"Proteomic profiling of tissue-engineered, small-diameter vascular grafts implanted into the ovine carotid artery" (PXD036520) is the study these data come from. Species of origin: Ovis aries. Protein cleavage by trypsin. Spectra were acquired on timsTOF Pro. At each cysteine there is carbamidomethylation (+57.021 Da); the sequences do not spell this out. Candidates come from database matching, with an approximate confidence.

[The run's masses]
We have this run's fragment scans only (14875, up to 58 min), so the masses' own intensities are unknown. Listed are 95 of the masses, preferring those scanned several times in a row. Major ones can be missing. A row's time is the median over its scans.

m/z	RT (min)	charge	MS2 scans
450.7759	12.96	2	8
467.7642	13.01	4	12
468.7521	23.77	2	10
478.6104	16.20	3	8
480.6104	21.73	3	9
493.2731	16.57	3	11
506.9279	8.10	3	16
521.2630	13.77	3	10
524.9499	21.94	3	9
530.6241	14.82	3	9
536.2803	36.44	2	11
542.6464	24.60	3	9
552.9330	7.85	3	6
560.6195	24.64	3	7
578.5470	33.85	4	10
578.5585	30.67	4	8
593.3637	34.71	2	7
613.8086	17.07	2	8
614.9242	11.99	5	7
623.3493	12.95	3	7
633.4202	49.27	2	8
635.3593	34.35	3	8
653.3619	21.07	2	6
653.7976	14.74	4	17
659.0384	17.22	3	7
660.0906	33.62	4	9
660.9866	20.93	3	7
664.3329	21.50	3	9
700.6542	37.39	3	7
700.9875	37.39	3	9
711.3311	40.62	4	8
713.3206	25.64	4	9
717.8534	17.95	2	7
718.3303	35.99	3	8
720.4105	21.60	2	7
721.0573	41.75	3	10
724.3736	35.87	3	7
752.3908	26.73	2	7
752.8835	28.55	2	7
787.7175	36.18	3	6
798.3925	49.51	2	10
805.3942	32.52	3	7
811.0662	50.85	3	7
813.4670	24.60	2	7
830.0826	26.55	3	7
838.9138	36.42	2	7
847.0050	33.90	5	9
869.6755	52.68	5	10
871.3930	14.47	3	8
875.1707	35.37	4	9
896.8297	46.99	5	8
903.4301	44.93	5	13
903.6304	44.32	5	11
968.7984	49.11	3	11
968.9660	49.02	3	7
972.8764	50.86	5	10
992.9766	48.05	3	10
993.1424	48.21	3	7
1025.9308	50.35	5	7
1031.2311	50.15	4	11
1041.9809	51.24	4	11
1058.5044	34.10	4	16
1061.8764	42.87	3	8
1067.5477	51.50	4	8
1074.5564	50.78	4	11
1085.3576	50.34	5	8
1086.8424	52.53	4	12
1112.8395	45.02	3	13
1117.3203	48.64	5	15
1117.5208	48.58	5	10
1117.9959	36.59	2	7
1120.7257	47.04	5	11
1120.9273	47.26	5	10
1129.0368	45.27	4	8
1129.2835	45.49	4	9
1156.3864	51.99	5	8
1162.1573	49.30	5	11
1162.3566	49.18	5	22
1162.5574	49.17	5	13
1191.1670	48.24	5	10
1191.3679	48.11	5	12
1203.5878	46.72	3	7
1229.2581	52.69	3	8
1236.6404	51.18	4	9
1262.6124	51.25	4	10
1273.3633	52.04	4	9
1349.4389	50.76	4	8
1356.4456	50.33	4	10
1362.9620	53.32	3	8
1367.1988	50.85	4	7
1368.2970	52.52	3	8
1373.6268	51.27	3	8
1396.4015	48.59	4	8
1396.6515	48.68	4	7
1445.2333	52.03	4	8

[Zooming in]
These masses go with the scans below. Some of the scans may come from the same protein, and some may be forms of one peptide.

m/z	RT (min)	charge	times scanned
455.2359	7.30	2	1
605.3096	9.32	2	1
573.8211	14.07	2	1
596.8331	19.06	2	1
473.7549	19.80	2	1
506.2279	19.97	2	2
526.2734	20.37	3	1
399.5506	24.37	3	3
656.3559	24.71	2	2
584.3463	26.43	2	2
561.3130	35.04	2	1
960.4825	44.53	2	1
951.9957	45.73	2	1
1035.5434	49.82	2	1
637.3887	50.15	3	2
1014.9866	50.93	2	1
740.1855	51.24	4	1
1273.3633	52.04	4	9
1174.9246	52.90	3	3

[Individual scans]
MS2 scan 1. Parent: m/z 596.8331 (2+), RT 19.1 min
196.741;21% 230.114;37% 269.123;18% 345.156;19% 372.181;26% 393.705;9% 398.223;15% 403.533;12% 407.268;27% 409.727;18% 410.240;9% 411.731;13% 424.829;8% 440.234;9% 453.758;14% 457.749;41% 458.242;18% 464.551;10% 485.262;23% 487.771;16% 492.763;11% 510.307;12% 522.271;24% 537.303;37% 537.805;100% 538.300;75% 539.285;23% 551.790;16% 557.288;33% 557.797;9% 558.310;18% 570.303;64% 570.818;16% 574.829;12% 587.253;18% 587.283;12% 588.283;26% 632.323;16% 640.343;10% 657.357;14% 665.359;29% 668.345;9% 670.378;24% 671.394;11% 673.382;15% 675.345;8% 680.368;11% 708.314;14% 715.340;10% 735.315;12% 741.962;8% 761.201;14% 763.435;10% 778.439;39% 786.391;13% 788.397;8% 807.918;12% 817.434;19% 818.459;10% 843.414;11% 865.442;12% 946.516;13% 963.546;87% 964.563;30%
Likeliest peptide: TQGKIEELFK - firm
From: Uncharacterized protein (LOC101116892, A0AC11BCX1)
What each peak is: 537.805 y9-NH3++, 963.546 y8, 778.439 y6, 537.303 y9-H2O++, 230.114 b2, 665.359 y5, 407.268 y3, 372.181 internal IEE, 485.262 internal IEEL, 269.123 b3-H2O, 657.357 b6, 786.391 b7, 946.516 y8-NH3, 510.307 b5-H2O, 393.705 b7++

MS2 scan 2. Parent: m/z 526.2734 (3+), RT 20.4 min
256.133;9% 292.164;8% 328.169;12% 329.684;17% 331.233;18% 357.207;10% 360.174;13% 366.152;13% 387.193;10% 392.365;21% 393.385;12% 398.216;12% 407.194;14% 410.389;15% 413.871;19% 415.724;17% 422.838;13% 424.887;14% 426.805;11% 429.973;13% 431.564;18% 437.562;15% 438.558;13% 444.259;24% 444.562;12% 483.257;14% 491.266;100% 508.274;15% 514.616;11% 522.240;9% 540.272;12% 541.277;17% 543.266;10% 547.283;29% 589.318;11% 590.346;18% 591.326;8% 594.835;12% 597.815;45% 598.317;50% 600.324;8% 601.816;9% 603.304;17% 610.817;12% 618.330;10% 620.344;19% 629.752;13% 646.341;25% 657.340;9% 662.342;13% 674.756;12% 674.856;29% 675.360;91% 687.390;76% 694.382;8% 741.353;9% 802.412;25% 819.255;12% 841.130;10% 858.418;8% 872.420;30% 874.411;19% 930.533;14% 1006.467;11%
Likeliest peptide: EVGPTYKDPVCLAK - firm
From: Ceruloplasmin (CP, Q9XT27)
What each peak is: 491.266 y4, 687.390 y6, 598.317 y10++ 13C, 597.815 y10++, 872.420 b8-H2O, 547.283 y9++, 674.856 y12++, 802.412 y7, 646.341 y11++, 331.233 y3, 483.257 y13+++, 407.194 internal YKD

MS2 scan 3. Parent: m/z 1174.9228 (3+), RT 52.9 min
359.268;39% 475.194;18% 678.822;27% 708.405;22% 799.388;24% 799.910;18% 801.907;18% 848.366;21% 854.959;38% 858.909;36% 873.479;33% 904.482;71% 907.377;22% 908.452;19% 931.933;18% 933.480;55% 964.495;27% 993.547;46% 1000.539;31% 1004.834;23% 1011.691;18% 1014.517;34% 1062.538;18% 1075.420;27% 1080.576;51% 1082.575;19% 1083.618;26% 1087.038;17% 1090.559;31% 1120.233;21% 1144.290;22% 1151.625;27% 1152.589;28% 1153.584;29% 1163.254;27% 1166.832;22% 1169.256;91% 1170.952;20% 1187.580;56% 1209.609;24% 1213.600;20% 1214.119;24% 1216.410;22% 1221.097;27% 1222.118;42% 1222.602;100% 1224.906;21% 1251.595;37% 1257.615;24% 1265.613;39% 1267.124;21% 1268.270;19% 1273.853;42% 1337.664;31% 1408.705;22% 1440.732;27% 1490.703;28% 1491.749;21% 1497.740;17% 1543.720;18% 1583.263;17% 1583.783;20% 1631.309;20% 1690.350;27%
Likeliest peptide: DPFNPFELTNHAVLLVGYGTDAASGLDYWIVK - good
From: Dipeptidyl peptidase 1 (JEQ12_010892, A0A835ZMM7)
What each peak is: 1169.256 prec-NH3+++, 904.482 b16++, 1080.576 y9, 993.547 y8, 1222.118 b23++, 359.268 y3, 1265.613 b24++, 1014.517 b18++, 1337.664 y12, 964.495 y18++, 1151.625 y10, 708.405 y5, 1213.600 b23-NH3++

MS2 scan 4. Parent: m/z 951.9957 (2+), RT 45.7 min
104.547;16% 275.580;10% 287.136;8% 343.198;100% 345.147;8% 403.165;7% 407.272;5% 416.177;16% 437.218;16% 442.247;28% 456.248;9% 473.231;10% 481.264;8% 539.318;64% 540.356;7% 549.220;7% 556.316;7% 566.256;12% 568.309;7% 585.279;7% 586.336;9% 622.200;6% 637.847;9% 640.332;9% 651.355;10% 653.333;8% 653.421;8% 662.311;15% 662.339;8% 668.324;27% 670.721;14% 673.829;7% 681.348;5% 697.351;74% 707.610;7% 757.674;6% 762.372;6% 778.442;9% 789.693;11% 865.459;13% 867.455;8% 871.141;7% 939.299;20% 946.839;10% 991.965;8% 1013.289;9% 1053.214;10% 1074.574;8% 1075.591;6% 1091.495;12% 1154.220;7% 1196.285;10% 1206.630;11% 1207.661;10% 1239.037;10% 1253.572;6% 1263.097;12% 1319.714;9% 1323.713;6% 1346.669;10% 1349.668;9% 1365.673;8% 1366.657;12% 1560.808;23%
Likeliest peptide: ESQAPALPAQEEIPVPLGG - good
From: Apolipoprotein A4 (APOA4, A0AC11CKK6)
What each peak is: 343.198 y4, 697.351 b7, 539.318 y6, 668.324 internal PAQEEI, 1560.808 b15, 416.177 b4, 566.256 b6-H2O, 1206.630 y12, 1346.669 b13-H2O, 1319.714 y13, 287.136 internal SQA, 345.147 b3

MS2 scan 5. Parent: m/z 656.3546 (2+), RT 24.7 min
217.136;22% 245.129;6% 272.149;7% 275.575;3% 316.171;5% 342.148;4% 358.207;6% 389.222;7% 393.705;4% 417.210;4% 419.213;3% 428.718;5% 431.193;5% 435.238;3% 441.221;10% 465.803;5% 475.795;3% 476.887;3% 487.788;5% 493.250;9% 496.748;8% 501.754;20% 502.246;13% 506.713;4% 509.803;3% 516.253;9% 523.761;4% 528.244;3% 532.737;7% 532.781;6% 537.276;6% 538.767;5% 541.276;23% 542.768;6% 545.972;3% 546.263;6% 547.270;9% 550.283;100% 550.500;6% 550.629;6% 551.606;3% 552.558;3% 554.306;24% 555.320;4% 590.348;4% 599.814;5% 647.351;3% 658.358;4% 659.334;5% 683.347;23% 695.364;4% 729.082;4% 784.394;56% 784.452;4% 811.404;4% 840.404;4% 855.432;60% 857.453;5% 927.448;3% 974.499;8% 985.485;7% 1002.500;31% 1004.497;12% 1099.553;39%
Likeliest peptide: LVPFATELHER - firm
From: Apolipoprotein A4 (APOA4, A0AC11CKK6)
What each peak is: 550.283 y9++, 855.432 y7, 784.394 y6, 1099.553 y9, 1002.500 y8, 554.306 y4, 683.347 y5, 541.276 y9-H2O++, 501.754 y8++, 441.221 y3, 245.129 internal PF, 537.276 y4-NH3, 599.814 y10++, 417.210 internal PFAT, 419.213 y7-H2O++, 647.351 prec-H2O++

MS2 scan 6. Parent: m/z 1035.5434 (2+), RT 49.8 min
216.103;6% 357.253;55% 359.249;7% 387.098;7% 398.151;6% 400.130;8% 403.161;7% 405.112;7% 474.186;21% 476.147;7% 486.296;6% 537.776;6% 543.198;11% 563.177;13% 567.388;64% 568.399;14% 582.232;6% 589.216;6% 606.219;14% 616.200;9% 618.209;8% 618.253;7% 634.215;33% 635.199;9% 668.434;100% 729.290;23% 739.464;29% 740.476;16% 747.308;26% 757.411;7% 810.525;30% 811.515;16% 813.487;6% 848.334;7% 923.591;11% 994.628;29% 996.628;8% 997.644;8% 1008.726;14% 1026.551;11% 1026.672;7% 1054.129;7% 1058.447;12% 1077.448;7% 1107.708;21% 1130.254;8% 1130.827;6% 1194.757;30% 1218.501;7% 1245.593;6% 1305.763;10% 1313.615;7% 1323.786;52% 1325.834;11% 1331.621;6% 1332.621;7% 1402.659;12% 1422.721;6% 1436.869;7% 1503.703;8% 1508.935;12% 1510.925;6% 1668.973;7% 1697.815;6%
Likeliest peptide: GTDECAIESIALAATPIPKL - firm
From: Dipeptidyl peptidase 1 (JEQ12_010892, A0A835ZMM7)
What each peak is: 668.434 y6, 567.388 y5, 357.253 y3, 1323.786 y13, 634.215 b6, 1194.757 y12, 810.525 y8, 739.464 y7, 994.628 y10, 747.308 b7, 729.290 b7-H2O, 1107.708 y11, 606.219 a6, 563.177 b5, 1058.447 b10-H2O, 1402.659 b14, 1026.551 prec-H2O++, 923.591 y9, 1305.763 y13-H2O, 616.200 b6-H2O, 1503.703 b15, 1436.869 y14, 1332.621 b13 13C, 476.147 internal DECA, 1313.615 b13-H2O, 1331.621 b13

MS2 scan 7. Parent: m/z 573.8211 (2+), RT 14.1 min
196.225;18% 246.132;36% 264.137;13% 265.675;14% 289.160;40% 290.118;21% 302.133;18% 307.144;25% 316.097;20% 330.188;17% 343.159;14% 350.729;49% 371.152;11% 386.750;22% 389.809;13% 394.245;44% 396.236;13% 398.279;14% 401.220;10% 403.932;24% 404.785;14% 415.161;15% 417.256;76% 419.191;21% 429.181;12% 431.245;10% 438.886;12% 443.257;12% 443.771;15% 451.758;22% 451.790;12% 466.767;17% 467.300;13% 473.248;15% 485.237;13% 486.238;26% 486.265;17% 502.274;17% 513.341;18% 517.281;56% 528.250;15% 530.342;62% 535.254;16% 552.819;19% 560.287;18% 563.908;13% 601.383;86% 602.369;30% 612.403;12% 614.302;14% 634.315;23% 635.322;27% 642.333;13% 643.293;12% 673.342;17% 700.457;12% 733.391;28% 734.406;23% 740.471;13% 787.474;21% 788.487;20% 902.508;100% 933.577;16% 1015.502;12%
Likeliest peptide: LMDSVALKGGR - firm
From: CXXC motif containing zinc binding protein (CZIB, A0AC11B3Q8)
What each peak is: 902.508 y9, 601.383 y6, 417.256 y4, 530.342 y5, 517.281 y10++, 350.729 y7++, 394.245 y8++, 289.160 y3, 451.758 y9++, 787.474 y8, 302.133 internal DSV, 528.250 b5-H2O, 265.675 y5++, 429.181 b4-H2O, 700.457 y7

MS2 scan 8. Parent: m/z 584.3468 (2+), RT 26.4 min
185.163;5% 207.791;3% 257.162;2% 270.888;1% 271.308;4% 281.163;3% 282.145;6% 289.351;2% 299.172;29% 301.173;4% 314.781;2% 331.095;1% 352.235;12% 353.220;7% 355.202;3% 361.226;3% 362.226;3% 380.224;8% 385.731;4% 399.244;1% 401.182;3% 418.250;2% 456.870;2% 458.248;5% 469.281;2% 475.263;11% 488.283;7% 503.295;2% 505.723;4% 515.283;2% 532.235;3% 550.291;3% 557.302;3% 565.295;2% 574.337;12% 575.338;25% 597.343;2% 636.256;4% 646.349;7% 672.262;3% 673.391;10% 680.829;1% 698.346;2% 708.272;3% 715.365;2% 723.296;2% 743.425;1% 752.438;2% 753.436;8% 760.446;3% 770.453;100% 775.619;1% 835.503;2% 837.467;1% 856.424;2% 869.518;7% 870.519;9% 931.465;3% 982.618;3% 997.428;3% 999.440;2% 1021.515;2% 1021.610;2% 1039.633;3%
Likeliest peptide: QGLVPVVNSVR - firm
From: Apolipoprotein A4 (APOA4, A0AC11CKK6)
What each peak is: 770.453 y7, 299.172 b3, 575.338 prec-H2O++, 574.337 y5, 475.263 y4, 673.391 y6, 380.224 b4-H2O, 753.436 y7-NH3, 869.518 y8, 282.145 b3-NH3, 385.731 y7++, 281.163 b3-H2O, 1039.633 y10, 982.618 y9, 361.226 y3, 557.302 y5-NH3, 1021.610 y10-H2O, 752.438 y7-H2O, 257.162 y2-NH3

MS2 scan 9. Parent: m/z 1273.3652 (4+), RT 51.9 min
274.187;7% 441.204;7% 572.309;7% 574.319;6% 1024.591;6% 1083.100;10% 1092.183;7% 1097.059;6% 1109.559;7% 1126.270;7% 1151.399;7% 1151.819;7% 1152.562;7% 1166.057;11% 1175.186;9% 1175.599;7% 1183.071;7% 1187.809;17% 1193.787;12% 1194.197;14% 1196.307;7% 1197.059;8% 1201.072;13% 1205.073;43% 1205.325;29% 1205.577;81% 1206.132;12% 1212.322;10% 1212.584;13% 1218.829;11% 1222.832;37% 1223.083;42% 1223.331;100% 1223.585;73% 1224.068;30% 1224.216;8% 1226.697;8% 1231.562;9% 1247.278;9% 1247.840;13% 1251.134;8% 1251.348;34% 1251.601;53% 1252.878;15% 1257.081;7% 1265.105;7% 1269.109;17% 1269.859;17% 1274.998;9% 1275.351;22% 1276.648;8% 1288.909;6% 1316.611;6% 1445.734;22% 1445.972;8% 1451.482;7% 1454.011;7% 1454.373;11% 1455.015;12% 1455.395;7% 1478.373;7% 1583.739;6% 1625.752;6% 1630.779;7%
Likeliest peptide: no peptide assigned

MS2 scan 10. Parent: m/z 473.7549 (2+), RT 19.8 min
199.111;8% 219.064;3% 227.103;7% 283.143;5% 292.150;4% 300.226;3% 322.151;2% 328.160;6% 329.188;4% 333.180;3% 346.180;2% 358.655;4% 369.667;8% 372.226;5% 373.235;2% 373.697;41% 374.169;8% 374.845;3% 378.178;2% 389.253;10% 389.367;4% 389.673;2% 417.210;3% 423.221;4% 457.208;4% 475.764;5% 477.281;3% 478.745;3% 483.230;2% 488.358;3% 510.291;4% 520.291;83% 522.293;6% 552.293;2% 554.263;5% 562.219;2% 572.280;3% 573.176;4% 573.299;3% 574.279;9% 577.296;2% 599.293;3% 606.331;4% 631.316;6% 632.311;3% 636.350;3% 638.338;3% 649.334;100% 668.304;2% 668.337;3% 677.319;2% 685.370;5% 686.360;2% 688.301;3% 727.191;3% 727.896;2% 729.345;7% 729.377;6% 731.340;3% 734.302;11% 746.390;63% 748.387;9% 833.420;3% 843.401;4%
Likeliest peptide: LSPEMLTR - firm
From: a variant or close relative of Uncharacterized protein (LOC101116892, A0AC11BCX1)
What each peak is: 649.334 y5, 520.291 y4, 746.390 y6, 373.697 y6++, 389.253 y3, 227.103 internal PE, 372.226 y3-NH3, 417.210 y7++, 632.311 y5-NH3, 572.280 internal PEMLT, 833.420 y7, 346.180 internal MLT

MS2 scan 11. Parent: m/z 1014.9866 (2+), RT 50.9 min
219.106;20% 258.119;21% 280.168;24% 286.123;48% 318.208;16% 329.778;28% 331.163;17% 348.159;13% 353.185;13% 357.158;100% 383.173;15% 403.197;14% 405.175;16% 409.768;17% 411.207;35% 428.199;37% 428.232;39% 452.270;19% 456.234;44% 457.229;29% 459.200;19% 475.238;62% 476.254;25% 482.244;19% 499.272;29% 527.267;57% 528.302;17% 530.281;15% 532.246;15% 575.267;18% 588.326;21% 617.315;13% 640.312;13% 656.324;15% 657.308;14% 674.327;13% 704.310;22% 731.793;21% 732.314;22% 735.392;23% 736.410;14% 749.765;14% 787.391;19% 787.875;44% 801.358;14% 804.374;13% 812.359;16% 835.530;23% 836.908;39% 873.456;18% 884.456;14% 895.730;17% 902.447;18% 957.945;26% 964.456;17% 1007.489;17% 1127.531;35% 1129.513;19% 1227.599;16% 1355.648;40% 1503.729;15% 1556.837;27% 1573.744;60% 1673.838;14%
Likeliest peptide: GPMAVAFEVYNDFLHYR - firm
From: Dipeptidyl peptidase 1 (JEQ12_010892, A0A835ZMM7)
What each peak is: 357.158 b4, 475.238 y3, 1573.744 y12, 527.267 b6, 286.123 b3, 456.234 b5, 1355.648 y10, 836.908 y13++, 428.232 a5, 1127.531 y8, 457.229 y3-H2O, 499.272 a6, 735.392 y5, 588.326 y4, 787.391 y12++, 902.447 b9, 964.456 y7, 656.324 b7-H2O, 617.315 internal PMAVAF, 674.327 b7

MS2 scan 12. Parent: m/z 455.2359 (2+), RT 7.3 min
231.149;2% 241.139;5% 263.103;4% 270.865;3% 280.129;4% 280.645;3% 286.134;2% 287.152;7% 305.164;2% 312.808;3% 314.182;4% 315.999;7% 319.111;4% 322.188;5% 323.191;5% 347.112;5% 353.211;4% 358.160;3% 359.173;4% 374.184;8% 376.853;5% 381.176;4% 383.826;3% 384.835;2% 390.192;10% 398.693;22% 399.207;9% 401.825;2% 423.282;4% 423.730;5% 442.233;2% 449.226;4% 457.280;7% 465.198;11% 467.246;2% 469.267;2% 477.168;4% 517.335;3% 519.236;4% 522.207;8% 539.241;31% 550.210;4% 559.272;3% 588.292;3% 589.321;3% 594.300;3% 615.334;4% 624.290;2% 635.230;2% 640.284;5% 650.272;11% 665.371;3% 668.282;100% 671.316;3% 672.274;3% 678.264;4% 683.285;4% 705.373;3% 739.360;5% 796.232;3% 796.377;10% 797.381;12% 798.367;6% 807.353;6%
Likeliest peptide: LKEGCFR - firm
From: Dipeptidyl peptidase 1 (JEQ12_010892, A0A835ZMM7)
What each peak is: 668.282 y5, 539.241 y4, 398.693 y6++, 650.272 y5-H2O, 796.377 y6, 322.188 y2, 359.173 b6-H2O++, 286.134 b5-NH3++, 305.164 y2-NH3

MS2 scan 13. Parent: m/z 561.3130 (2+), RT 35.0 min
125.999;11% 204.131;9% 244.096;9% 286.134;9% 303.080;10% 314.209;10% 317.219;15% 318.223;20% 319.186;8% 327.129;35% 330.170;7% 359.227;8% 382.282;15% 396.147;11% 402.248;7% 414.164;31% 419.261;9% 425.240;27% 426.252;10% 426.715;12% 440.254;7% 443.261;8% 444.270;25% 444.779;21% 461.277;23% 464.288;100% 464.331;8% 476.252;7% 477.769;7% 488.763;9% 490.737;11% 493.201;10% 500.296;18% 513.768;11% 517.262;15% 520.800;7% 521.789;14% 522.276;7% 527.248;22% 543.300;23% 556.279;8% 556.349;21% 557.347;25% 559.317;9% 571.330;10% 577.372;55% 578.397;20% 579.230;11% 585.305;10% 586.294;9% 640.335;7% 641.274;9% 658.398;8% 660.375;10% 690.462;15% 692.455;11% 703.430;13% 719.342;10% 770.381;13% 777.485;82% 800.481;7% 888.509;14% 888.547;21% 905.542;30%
Likeliest peptide: DTQSIIFLGK - firm
From: Uncharacterized protein (LOC101116892, A0AC11BCX1)
What each peak is: 464.288 y4, 777.485 y7, 577.372 y5, 327.129 b3-H2O, 414.164 b4-H2O, 905.542 y8, 444.270 y8-H2O++, 461.277 internal SIIF, 527.248 b5-H2O, 317.219 y3, 690.462 y6, 888.509 y8-NH3, 314.209 internal SII, 204.131 y2, 640.335 b6-H2O

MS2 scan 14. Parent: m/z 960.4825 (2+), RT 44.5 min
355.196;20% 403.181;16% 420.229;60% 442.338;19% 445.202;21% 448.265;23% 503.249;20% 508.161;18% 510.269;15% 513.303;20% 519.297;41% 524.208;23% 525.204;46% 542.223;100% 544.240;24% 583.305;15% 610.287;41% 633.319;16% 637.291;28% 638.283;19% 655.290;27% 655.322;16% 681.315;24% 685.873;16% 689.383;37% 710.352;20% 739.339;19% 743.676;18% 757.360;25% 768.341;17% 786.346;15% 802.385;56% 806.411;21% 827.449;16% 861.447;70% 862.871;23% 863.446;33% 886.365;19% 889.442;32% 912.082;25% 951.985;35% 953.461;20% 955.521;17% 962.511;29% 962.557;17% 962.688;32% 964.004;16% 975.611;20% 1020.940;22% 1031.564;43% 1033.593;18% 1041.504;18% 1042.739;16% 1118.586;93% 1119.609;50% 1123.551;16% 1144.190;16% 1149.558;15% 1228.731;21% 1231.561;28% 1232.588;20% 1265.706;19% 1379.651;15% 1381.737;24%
Likeliest peptide: PNTNDLFSAVGDGIVLCK - good
From: Uncharacterized protein (JEQ12_002032, A0A6P3TK65)
What each peak is: 542.223 b5, 1118.586 y11, 861.447 y8, 420.229 y3, 802.385 b7, 525.204 b5-NH3, 1031.564 y10, 519.297 y4, 951.985 prec-NH3++, 637.291 b6-H2O, 1231.561 b12, 524.208 b5-H2O, 638.283 b6-NH3, 1041.504 b10-H2O

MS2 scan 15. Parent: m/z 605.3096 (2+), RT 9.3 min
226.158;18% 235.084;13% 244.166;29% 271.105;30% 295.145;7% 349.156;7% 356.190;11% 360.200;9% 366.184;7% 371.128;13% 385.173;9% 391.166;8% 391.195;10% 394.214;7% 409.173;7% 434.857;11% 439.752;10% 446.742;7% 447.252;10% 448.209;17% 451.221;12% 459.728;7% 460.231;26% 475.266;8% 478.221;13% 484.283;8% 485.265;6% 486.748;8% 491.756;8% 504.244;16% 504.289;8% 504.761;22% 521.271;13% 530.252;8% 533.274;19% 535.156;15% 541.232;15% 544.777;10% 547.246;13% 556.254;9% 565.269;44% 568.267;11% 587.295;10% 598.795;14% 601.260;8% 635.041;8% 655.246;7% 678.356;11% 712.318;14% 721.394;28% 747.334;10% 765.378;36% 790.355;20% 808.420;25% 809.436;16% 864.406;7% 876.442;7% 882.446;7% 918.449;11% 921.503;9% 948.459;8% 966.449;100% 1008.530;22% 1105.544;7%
Likeliest peptide: NSSISSFKDPK - firm
From: Uncharacterized protein (JEQ12_002032, A0A6P3TK65)
What each peak is: 966.449 b9, 271.105 b3-H2O, 244.166 y2, 721.394 y6, 808.420 y7, 1008.530 y9, 391.195 internal FKD, 385.173 b4-NH3, 921.503 y8

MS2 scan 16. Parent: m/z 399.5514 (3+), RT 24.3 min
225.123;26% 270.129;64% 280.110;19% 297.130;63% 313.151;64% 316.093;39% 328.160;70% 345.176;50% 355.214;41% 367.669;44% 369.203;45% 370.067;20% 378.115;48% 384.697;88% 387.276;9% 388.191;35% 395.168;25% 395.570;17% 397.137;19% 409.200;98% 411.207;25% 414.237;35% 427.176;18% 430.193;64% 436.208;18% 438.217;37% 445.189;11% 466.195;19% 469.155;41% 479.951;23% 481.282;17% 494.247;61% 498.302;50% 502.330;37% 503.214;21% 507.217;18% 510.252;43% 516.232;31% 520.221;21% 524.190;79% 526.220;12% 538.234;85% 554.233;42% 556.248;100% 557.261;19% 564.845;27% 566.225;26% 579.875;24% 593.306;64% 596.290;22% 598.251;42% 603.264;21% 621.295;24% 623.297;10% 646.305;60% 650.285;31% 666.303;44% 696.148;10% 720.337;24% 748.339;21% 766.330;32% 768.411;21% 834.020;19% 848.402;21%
Likeliest peptide: LYVMNISTQK - tentative
From: Piccolo presynaptic cytomatrix protein (PCLO, A0AC11DHQ5), if the peptide is right
What each peak is: 411.207 y7++, 621.295 b5

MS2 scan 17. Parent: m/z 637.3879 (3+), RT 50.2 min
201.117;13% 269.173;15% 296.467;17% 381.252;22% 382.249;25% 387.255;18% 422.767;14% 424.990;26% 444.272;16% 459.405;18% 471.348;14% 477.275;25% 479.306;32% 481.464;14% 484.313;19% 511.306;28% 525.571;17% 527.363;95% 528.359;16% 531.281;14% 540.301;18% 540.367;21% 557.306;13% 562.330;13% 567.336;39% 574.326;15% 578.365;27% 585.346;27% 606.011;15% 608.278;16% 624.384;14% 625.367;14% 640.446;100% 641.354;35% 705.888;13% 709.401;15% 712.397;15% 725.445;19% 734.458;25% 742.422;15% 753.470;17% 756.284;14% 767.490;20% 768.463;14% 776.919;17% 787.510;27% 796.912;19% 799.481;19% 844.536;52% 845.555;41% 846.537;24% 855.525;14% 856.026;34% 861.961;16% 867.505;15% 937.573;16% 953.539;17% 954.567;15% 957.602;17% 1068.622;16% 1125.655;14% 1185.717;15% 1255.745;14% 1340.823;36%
Likeliest peptide: TVIEKPVWLGFLGPIIK - good
From: Ceruloplasmin (CP, Q9XT27)
What each peak is: 640.446 y6, 527.363 y5, 844.536 y8, 479.306 y9++, 511.306 internal KPVW, 787.510 y7, 734.458 y13++, 477.275 b8++, 381.252 internal LGPI, 957.602 y9, 953.539 b8, 712.397 b13-NH3++, 855.525 y15++, 422.767 y8++, 562.330 b10++

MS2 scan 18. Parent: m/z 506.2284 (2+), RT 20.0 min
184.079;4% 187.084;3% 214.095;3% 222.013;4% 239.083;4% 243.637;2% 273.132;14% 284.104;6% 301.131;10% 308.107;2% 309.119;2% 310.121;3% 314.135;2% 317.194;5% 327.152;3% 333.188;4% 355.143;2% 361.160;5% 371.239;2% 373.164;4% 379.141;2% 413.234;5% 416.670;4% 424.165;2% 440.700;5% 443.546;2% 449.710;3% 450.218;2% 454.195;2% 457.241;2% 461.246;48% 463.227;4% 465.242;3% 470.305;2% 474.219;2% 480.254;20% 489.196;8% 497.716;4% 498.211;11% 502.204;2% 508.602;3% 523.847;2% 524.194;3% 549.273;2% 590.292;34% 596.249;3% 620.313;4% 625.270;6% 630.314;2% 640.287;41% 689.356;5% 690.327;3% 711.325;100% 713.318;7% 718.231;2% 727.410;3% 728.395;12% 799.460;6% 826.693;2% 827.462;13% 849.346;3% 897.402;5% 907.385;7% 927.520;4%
Likeliest peptide: NWACFTGR - firm
From: Dipeptidyl peptidase 1 (JEQ12_010892, A0A835ZMM7)
What each peak is: 711.325 y6, 640.287 y5, 480.254 y4, 273.132 a2, 301.131 b2, 284.104 b2-NH3, 897.402 y7, 333.188 y3, 497.716 prec-NH3++, 463.227 y4-NH3, 308.107 internal CF, 379.141 internal ACF, 355.143 b3-NH3
Probably mixed in: TIRDLEVVEGSAAR (3+, m/z 505.94): 317.194 y3, 371.239 b3, 461.246 y5, 590.292 y6, 689.356 y7, 728.395 b6, 827.462 b7

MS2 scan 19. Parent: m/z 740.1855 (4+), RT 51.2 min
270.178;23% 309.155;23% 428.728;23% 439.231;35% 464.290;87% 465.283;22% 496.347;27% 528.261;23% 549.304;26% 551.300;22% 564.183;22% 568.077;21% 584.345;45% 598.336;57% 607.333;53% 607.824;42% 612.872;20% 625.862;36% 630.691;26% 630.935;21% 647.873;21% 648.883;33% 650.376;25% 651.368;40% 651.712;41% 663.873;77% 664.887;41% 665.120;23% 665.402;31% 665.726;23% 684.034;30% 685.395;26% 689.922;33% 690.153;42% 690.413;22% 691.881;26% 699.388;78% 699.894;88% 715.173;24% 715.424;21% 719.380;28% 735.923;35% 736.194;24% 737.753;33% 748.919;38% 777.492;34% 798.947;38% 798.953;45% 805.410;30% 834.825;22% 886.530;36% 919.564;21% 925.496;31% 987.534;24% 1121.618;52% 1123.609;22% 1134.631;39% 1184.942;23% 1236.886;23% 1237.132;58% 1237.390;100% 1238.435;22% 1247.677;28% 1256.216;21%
Likeliest peptide: TTVHFNRPFLIAVVLKDTQSIIFLGK - good
From: Uncharacterized protein (LOC101116892, A0AC11BCX1)
What each peak is: 699.894 b12++ 13C, 464.290 y4, 699.388 b12++, 663.873 b11++, 607.333 b10++, 1121.618 y10, 664.887 y23++++, 651.368 b17+++, 1134.631 b20++, 748.919 b13++, 735.923 prec-NH3++++, 439.231 b4, 777.492 y7, 428.728 b7++

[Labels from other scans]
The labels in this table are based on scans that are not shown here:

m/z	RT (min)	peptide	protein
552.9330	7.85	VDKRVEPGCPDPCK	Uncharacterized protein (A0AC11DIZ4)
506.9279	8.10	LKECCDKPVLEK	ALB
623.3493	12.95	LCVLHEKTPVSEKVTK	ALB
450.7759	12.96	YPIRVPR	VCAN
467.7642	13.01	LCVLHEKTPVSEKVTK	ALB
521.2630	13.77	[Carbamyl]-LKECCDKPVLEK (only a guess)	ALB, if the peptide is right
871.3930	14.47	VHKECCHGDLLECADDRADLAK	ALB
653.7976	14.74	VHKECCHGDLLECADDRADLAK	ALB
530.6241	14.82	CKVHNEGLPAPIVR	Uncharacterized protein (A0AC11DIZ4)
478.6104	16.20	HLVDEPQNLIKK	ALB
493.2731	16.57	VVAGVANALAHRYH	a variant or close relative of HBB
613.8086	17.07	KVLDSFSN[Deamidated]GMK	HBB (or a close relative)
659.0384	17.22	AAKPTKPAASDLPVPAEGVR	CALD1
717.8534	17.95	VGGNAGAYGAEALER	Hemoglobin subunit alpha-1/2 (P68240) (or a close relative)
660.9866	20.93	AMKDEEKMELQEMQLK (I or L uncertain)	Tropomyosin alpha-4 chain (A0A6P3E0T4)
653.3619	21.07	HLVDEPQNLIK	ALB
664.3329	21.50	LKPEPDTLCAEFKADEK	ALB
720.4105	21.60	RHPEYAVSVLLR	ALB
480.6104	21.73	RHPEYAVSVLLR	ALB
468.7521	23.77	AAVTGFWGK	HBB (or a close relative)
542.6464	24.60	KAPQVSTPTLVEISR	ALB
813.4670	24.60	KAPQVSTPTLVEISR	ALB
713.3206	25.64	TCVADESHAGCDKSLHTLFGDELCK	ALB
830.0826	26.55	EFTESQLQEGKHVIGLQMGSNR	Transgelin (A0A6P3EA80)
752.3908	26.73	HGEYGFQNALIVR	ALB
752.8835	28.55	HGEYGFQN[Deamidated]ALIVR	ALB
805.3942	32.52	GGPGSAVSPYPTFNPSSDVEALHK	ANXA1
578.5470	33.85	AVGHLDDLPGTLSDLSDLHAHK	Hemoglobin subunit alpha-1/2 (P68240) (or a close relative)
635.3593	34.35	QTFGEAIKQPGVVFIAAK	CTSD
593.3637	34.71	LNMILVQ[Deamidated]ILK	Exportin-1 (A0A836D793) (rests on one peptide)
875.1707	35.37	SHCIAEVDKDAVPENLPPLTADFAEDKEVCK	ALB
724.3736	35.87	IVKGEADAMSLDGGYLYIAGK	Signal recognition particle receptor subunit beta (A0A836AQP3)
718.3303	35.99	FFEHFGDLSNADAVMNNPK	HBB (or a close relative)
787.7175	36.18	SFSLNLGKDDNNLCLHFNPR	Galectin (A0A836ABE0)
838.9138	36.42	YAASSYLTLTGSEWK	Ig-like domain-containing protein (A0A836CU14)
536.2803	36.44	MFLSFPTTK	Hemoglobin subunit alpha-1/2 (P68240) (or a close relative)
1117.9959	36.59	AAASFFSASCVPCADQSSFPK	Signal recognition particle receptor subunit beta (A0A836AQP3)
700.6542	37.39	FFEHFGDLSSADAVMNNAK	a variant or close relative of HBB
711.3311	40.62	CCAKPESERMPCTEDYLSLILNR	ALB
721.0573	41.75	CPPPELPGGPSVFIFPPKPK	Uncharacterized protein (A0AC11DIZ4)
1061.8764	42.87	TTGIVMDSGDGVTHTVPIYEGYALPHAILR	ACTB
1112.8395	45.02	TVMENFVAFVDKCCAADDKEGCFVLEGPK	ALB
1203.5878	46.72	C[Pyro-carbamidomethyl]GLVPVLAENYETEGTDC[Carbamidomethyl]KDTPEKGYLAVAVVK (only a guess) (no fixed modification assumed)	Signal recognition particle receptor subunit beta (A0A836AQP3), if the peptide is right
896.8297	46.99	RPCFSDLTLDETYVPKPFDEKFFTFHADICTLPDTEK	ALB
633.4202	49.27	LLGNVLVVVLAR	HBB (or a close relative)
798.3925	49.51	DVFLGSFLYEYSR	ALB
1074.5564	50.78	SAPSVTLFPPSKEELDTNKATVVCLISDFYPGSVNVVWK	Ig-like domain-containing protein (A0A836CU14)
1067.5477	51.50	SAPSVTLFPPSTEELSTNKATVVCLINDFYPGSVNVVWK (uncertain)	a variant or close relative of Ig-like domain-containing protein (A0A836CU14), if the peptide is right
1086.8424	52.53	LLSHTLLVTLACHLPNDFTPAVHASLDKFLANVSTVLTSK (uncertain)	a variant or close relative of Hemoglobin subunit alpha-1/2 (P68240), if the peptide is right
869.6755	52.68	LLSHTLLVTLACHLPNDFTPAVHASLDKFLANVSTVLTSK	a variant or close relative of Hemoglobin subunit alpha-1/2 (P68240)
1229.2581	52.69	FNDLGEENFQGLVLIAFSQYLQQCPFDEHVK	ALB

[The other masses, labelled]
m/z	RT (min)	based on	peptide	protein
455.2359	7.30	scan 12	LKEGCFR	Dipeptidyl peptidase 1 (A0A835ZMM7)
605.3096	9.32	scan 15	NSSISSFKDPK	Uncharacterized protein (A0A6P3TK65)
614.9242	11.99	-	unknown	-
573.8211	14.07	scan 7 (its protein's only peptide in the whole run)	LMDSVALKGGR	CZIB (rests on one peptide)
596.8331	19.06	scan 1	TQGKIEELFK	Uncharacterized protein (A0AC11BCX1)
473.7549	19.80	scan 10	LSPEMLTR	a variant or close relative of Uncharacterized protein (A0AC11BCX1)
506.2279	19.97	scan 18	NWACFTGR	Dipeptidyl peptidase 1 (A0A835ZMM7)
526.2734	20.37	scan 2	EVGPTYKDPVCLAK	CP
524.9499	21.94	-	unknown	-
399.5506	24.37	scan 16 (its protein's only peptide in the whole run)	LYVMNISTQK (uncertain)	PCLO, if the peptide is right (rests on one peptide)
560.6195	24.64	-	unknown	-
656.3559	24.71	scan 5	LVPFATELHER	APOA4
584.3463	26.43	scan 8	QGLVPVVNSVR	APOA4
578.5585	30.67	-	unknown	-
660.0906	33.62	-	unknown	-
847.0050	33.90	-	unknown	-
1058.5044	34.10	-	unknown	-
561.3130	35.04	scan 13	DTQSIIFLGK	Uncharacterized protein (A0AC11BCX1)
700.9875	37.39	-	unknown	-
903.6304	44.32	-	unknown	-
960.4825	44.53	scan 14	PNTNDLFSAVGDGIVLCK	Uncharacterized protein (A0A6P3TK65)
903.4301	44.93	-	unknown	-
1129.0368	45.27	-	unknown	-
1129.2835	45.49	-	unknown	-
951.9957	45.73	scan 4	ESQAPALPAQEEIPVPLGG	APOA4
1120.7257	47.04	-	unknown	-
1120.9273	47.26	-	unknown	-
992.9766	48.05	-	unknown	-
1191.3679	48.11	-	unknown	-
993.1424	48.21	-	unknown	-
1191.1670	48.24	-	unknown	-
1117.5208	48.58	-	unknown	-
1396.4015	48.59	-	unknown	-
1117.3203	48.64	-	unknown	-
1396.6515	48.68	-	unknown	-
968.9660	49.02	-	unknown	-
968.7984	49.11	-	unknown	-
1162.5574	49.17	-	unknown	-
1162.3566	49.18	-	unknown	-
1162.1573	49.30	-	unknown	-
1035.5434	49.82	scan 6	GTDECAIESIALAATPIPKL	Dipeptidyl peptidase 1 (A0A835ZMM7)
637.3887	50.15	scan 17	TVIEKPVWLGFLGPIIK	CP
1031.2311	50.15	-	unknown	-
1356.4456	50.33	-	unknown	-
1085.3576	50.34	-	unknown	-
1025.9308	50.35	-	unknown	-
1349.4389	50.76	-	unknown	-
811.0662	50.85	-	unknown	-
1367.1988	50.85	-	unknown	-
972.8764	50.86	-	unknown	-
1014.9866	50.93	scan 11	GPMAVAFEVYNDFLHYR	Dipeptidyl peptidase 1 (A0A835ZMM7)
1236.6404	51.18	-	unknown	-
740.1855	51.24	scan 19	TTVHFNRPFLIAVVLKDTQSIIFLGK	Uncharacterized protein (A0AC11BCX1)
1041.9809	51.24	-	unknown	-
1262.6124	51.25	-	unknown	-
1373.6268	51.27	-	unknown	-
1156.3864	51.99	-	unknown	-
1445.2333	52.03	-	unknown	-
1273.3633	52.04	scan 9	unknown	-
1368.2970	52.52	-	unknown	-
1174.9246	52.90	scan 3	DPFNPFELTNHAVLLVGYGTDAASGLDYWIVK	Dipeptidyl peptidase 1 (A0A835ZMM7)
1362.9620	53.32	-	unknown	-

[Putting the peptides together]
- Scans 1, 10, 13 and 19: 4 peptides of Uncharacterized protein (LOC101116892, A0AC11BCX1) or of its close relatives.
- Scans 2 and 17: 2 peptides of Ceruloplasmin (CP, Q9XT27). These scans cover residues 82-98 and 520-533 of its 1048 residues.
- Scans 3, 6, 11, 12 and 18: 5 peptides of Dipeptidyl peptidase 1 (JEQ12_010892, A0A835ZMM7). These scans cover residues 133-140, 333-339, 368-384, 395-426 and 444-463 of its 463 residues.
- Scans 4, 5 and 8: 3 peptides of Apolipoprotein A4 (APOA4, A0AC11CKK6). These scans cover residues 80-90, 265-275 and 362-380 of its 380 residues.
- Scans 14 and 15: 2 peptides of Uncharacterized protein (JEQ12_002032, A0A6P3TK65). These scans cover residues 148-165 and 535-545 of its 627 residues.